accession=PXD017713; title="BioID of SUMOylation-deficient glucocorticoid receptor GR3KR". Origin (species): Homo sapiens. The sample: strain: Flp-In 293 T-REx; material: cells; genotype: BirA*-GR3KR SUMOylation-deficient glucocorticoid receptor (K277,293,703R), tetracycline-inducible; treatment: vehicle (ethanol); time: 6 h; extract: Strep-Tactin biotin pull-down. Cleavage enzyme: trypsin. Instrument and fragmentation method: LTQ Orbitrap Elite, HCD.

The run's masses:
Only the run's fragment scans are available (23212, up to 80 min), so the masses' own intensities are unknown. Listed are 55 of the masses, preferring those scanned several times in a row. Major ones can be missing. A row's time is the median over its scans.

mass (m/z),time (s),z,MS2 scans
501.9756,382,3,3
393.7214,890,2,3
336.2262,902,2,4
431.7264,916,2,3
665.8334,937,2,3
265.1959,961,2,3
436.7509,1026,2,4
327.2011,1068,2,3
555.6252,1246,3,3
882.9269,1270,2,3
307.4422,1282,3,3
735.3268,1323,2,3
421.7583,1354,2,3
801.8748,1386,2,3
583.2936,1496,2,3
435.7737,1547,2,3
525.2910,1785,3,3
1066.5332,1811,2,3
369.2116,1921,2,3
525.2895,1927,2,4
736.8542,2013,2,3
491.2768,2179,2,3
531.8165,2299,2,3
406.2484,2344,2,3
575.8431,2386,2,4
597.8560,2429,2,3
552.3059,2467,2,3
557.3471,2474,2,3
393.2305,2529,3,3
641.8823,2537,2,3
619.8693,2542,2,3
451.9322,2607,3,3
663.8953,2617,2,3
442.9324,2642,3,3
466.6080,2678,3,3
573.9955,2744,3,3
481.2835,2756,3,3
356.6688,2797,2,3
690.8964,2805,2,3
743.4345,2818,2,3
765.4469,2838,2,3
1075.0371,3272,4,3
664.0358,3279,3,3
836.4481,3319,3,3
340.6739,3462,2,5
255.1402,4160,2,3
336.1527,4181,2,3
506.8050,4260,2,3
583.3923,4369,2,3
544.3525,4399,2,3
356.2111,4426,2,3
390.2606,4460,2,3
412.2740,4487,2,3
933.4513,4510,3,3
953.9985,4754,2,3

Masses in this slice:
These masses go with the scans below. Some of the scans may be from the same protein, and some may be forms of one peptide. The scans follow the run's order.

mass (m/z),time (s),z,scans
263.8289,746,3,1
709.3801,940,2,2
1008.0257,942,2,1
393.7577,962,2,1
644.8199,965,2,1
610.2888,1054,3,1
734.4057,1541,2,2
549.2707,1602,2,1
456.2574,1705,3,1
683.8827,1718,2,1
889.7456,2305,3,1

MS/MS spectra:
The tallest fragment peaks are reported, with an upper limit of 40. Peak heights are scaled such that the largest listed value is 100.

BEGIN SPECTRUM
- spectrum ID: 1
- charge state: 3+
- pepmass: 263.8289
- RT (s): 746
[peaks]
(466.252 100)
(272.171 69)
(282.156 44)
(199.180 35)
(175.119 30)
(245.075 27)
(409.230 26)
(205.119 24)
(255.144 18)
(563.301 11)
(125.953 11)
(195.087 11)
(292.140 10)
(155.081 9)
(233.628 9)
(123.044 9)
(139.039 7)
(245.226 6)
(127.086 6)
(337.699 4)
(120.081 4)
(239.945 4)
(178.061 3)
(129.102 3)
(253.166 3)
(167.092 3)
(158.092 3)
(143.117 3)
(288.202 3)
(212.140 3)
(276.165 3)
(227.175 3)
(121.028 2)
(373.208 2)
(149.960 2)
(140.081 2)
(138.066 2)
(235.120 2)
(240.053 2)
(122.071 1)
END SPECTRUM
Interpreted peaks:
- y1, 175.119
- y2, 272.171
- y3, 409.230
- y3++, 205.119
- y4, 466.252
- y4++, 233.628
- y5, 563.301
- y5++, 282.156
- b2, 227.175
- y1-NH3, 158.092
- y2-NH3, 255.144
- a2, 199.180
- int. PG-CO, 127.086
- int. PG, 155.081
- int. GH-CO, 167.092
- int. GH, 195.087
- int. HP, 235.120
- int. PGH, 292.140
Proposed peptide: LLPGHPR
Chance of being right: 0.99
From: Structural maintenance of chromosomes flexible hinge domain-containing protein 1 (SMCHD1, A6NHR9)

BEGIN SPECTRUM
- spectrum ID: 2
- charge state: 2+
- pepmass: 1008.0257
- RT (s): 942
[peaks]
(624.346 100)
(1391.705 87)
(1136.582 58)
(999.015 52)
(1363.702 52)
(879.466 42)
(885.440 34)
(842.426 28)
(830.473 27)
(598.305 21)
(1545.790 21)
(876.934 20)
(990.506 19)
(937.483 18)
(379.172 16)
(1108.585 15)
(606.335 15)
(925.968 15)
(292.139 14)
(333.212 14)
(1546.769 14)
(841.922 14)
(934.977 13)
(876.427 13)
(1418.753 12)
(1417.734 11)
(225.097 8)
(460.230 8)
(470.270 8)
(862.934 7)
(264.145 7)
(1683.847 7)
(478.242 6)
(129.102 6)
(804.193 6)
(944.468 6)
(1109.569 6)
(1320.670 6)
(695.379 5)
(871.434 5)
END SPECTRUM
Interpreted peaks:
- y3, 333.212
- y4, 470.270
- y6, 624.346
- y7, 695.379
- y9, 879.466
- y14, 1417.734
- b5, 598.305
- b8, 937.483
- b10, 1136.582
- b12, 1320.670
- b13, 1391.705
- b15, 1545.790
- b16++, 841.922
- b17++, 885.440
- b18++, 934.977
- y1-H2O, 129.102
- y6-H2O, 606.335
- b9-H2O, 990.506
- b17-H2O++, 876.427
- b17-NH3++, 876.934
- b18-H2O++, 925.968
- a10, 1108.585
- a13, 1363.702
- prec-H2O++, 999.015
- int. HS, 225.097
- int. PGH, 292.139
- int. PGHS, 379.172
- int. PGHSV, 478.242
- b16++ 13C, 842.426
Proposed peptide: GQQQRPLEAQPSAPGHSVK
Chance of being right: 0.99
From: Myocardin-related transcription factor B (MRTFB, Q9ULH7)

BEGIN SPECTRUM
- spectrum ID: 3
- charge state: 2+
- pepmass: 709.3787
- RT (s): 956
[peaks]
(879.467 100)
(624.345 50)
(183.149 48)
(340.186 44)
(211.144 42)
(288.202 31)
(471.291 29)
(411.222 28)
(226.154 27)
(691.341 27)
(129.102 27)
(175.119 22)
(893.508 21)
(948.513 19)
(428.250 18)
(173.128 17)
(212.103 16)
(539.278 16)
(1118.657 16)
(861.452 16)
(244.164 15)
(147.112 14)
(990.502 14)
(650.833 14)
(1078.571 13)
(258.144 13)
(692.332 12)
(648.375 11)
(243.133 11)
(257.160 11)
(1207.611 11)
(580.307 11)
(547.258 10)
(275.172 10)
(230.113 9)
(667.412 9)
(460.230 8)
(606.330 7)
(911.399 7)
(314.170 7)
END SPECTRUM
Relative to scan 2, this peptide measures about 597.29 Da lighter. Recurring here: that scan's y6 and y9. Shifted by that mass: scan 2's b8 to 340.186 (b3 here), b10 to 539.278 (b5 here).
Interpreted peaks:
- y1, 147.112
- y6, 624.345
- y9, 879.467
- y11, 1078.571
- y12, 1207.611
- b2, 211.144
- b3, 340.186
- b4, 411.222
- b5, 539.278
- y1-H2O, 129.102
- y6-H2O, 606.330
- y9-H2O, 861.452
- y10-NH3, 990.502
- a2, 183.149
- int. LE, 243.133
- int. LEA, 314.170
- int. PSAPGH, 547.258
Proposed peptide: PLEAQPSAPGHSVK
Chance of being right: 0.90
From: Myocardin-related transcription factor B (MRTFB, Q9ULH7)

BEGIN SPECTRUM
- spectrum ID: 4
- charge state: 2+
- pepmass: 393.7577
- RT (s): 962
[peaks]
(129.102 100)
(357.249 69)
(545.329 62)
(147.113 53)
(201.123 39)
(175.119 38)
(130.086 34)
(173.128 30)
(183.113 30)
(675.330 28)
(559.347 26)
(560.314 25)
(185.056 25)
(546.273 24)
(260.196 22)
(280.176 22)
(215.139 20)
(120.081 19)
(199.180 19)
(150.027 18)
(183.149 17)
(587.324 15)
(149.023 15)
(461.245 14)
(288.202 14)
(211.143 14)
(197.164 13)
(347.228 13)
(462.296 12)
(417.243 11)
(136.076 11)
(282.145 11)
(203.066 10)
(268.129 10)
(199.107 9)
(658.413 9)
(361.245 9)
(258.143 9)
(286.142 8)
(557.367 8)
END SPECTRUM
Interpreted peaks:
- y1, 147.113
- y2, 260.196
- y3, 347.228
- y5, 545.329
- y6, 658.413
- y1-H2O, 129.102
- y1-NH3, 130.086
- int. PTS-H2O, 268.129
- int. PTS, 286.142
Proposed peptide: KLPTSLK
Chance of being right: 0.99
From: Tyrosine-protein kinase BAZ1B (BAZ1B, Q9UIG0) (or a close relative)

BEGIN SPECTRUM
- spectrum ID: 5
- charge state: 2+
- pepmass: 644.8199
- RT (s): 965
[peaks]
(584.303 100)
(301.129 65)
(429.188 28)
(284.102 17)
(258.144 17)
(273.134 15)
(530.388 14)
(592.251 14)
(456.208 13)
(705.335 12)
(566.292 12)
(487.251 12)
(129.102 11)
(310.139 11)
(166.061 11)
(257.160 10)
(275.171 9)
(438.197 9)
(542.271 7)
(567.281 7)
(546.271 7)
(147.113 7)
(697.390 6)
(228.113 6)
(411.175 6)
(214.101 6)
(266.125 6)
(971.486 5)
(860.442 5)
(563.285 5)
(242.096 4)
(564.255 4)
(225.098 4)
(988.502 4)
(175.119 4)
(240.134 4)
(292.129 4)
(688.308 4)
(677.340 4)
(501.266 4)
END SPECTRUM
Interpreted peaks:
- y1, 147.113
- y2, 275.171
- y4, 487.251
- y5, 584.303
- y6, 697.390
- y8, 988.502
- y9++, 563.285
- b2, 301.129
- b3, 429.188
- b4, 592.251
- b5, 705.335
- y1-H2O, 129.102
- y2-H2O, 257.160
- y2-NH3, 258.144
- y5-H2O, 566.292
- y5-NH3, 567.281
- y8-NH3, 971.486
- b3-H2O, 411.175
- b5-NH3, 688.308
- a2, 273.134
- a4, 564.255
- a5, 677.340
- int. HQ, 266.125
- int. QY, 292.129
- int. PPD, 310.139
- int. PPDQ, 438.197
- int. HQYI, 542.271
Proposed peptide: YHQYIPPDQK
Chance of being right: 0.99
From: Myocardin-related transcription factor B (MRTFB, Q9ULH7) (or a close relative)

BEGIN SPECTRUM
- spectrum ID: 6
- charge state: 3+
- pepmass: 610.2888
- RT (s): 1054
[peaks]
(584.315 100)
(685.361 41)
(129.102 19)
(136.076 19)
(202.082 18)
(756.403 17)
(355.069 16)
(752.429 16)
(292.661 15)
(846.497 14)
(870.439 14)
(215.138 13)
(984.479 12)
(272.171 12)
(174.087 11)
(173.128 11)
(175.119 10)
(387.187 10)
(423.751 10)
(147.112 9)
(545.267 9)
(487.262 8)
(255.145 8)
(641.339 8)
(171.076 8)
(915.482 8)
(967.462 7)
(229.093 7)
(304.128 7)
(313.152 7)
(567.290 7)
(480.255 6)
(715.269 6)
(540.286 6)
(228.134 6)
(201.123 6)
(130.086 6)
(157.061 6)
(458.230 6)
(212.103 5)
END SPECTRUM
Interpreted peaks:
- y1, 175.119
- y2, 272.171
- y4, 487.262
- y5, 584.315
- y5++, 292.661
- y6, 685.361
- y7, 756.403
- y8, 870.439
- y9, 984.479
- b2, 202.082
- y2-NH3, 255.145
- y5-NH3, 567.290
- y9-NH3, 967.462
- y10-H2O++, 540.286
- b8-NH3, 715.269
- a2, 174.087
- int. PN, 212.103
- int. LN, 228.134
- int. NN, 229.093
- int. TPN, 313.152
Proposed peptide: NSNSGNSALNNATPNTPR
Chance of being right: 0.99
From: Myocardin-related transcription factor B (MRTFB, Q9ULH7)

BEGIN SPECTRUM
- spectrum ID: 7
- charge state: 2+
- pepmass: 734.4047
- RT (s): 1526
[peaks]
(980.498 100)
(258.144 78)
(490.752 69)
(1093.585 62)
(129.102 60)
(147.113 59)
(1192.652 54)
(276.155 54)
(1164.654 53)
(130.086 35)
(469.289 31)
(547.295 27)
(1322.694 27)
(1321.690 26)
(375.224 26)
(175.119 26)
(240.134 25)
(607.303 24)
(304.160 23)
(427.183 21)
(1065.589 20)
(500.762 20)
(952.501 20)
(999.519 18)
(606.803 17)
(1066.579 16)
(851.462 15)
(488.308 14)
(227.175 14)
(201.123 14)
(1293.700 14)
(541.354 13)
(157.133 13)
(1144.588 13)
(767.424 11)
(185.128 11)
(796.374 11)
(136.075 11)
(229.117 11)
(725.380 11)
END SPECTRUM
Interpreted peaks:
- y1, 147.113
- y2, 276.155
- y3, 375.224
- y4, 488.308
- y9, 999.519
- b2, 185.128
- b4, 469.289
- b8, 851.462
- b9, 980.498
- b9++, 490.752
- b10, 1093.585
- b10++, 547.295
- b11, 1192.652
- b12, 1321.690
- y1-H2O, 129.102
- y1-NH3, 130.086
- y2-H2O, 258.144
- a2, 157.133
- a9, 952.501
- a10, 1065.589
- a11, 1164.654
- a12, 1293.700
- int. VE-CO, 201.123
- int. VE, 229.117
- b12 13C, 1322.694
Proposed peptide: IAQRPGPMELVEK
Chance of being right: 0.99
From: Myocardin-related transcription factor B (MRTFB, Q9ULH7) (or a close relative)

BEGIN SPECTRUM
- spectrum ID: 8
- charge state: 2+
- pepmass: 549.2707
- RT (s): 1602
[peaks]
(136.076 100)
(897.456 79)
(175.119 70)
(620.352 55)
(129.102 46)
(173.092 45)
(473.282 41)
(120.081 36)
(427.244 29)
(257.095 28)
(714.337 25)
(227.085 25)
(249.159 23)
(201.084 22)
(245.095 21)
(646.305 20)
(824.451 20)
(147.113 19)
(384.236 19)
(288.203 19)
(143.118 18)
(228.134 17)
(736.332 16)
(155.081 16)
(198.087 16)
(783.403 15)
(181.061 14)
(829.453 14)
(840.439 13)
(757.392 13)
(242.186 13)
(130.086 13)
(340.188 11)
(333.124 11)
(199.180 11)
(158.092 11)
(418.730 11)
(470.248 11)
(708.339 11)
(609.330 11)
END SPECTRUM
Interpreted peaks:
- y1, 175.119
- y2, 288.203
- y4, 473.282
- y5, 620.352
- y7, 840.439
- y8, 897.456
- b2, 201.084
- y1-NH3, 158.092
- a2, 173.092
- imm F, 120.081
- imm Y, 136.076
Proposed peptide: AEGGYFGQIR
Chance of being right: 0.99
From: THO complex subunit 2 (THOC2, Q8NI27)

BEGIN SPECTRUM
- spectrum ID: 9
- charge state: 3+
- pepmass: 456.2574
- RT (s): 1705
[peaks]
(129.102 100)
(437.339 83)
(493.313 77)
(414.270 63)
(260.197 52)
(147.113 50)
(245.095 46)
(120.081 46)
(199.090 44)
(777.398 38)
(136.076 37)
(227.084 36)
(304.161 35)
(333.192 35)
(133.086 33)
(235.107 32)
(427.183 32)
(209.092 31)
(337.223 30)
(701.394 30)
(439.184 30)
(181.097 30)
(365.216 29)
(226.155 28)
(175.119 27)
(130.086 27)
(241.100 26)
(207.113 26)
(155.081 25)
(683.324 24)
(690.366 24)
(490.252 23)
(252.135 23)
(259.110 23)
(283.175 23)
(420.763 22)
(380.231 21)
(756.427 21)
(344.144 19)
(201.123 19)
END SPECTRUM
Interpreted peaks:
- y1, 147.113
- y2, 260.197
- y4, 490.252
- y6, 690.366
- y7, 777.398
- b2, 226.155
- b3, 283.175
- b4, 380.231
- b5, 493.313
- y1-H2O, 129.102
- y1-NH3, 130.086
- b3-H2O++, 133.086
- int. PGP, 252.135
- int. LDD, 344.144
- int. PGPL, 365.216
Proposed peptide: KPGPLPSSLDDLK
Chance of being right: 0.99
From: Myocardin-related transcription factor B (MRTFB, Q9ULH7)

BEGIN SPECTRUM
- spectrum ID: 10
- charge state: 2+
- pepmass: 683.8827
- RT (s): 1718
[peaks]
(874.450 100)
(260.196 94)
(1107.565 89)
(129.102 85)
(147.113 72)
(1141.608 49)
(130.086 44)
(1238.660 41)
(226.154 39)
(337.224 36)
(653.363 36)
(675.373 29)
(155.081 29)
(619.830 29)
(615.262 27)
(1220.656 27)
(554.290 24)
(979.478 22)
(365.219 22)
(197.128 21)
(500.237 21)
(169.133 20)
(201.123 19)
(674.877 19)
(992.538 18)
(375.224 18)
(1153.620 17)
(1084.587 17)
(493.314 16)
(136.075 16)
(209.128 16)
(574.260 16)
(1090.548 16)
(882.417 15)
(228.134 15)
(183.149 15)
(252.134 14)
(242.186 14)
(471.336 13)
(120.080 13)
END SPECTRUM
Same neutral mass as scan 9, at another charge and at about the same time. Shared peaks include scan 9's b2, b5, y1 and y2.
Interpreted peaks:
- y1, 147.113
- y2, 260.196
- y3, 375.224
- y8, 874.450
- y10, 1084.587
- y11, 1141.608
- y12, 1238.660
- y12++, 619.830
- b2, 226.154
- b5, 493.314
- b10, 992.538
- b11, 1107.565
- b11++, 554.290
- b12, 1220.656
- y1-H2O, 129.102
- y1-NH3, 130.086
- y2-H2O, 242.186
- b2-NH3, 209.128
- b11-NH3, 1090.548
- prec-H2O++, 674.877
- prec-NH3++, 675.373
- int. PG, 155.081
- int. SL, 201.123
- int. PGP, 252.134
- int. PGPL, 365.219
- int. PSSLD, 500.237
- int. PSSLDD, 615.262
Proposed peptide: KPGPLPSSLDDLK
Chance of being right: 0.99
From: Myocardin-related transcription factor B (MRTFB, Q9ULH7)

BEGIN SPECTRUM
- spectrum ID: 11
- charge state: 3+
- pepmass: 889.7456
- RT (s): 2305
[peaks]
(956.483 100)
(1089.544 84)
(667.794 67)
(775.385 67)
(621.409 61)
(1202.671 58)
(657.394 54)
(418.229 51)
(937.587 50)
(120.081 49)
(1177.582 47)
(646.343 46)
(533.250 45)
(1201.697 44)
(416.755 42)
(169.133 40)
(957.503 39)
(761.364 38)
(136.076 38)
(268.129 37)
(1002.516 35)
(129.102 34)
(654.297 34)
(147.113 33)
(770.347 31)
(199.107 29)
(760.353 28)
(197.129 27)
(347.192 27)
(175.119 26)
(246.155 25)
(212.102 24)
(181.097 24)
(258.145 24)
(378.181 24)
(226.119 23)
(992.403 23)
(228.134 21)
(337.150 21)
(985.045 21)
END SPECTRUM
Interpreted peaks:
- y1, 147.113
- y3, 347.192
- y4, 418.229
- y5, 533.250
- y6, 646.343
- y7, 775.385
- y9, 1002.516
- y10, 1089.544
- b9, 992.403
- y1-H2O, 129.102
- y2-H2O, 258.145
Proposed peptide: MTNNEDSLSPTSSTLSNLELDAAEK
Chance of being right: 0.90
From: Myocardin-related transcription factor B (MRTFB, Q9ULH7)

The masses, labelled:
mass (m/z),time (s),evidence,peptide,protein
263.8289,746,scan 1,LLPGHPR,SMCHD1
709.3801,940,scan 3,PLEAQPSAPGHSVK,MRTFB
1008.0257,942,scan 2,GQQQRPLEAQPSAPGHSVK,MRTFB
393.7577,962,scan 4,KLPTSLK,BAZ1B (or a close relative)
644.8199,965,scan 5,YHQYIPPDQK,MRTFB (or a close relative)
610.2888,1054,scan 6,NSNSGNSALNNATPNTPR,MRTFB
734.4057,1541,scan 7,IAQRPGPMELVEK,MRTFB (or a close relative)
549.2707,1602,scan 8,AEGGYFGQIR,THOC2
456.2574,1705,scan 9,KPGPLPSSLDDLK,MRTFB
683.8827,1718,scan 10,KPGPLPSSLDDLK,MRTFB
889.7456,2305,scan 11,MTNNEDSLSPTSSTLSNLELDAAEK,MRTFB

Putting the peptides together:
- Scans 2, 3, 5, 6, 7, 9, 10 and 11: 7 peptides of Myocardin-related transcription factor B (MRTFB, Q9ULH7). These scans cover residues 134-146, 294-303, 355-372, 381-393, 535-559 and 597-615 of its 1088 residues. 2 of the peptides could also come from a close relative.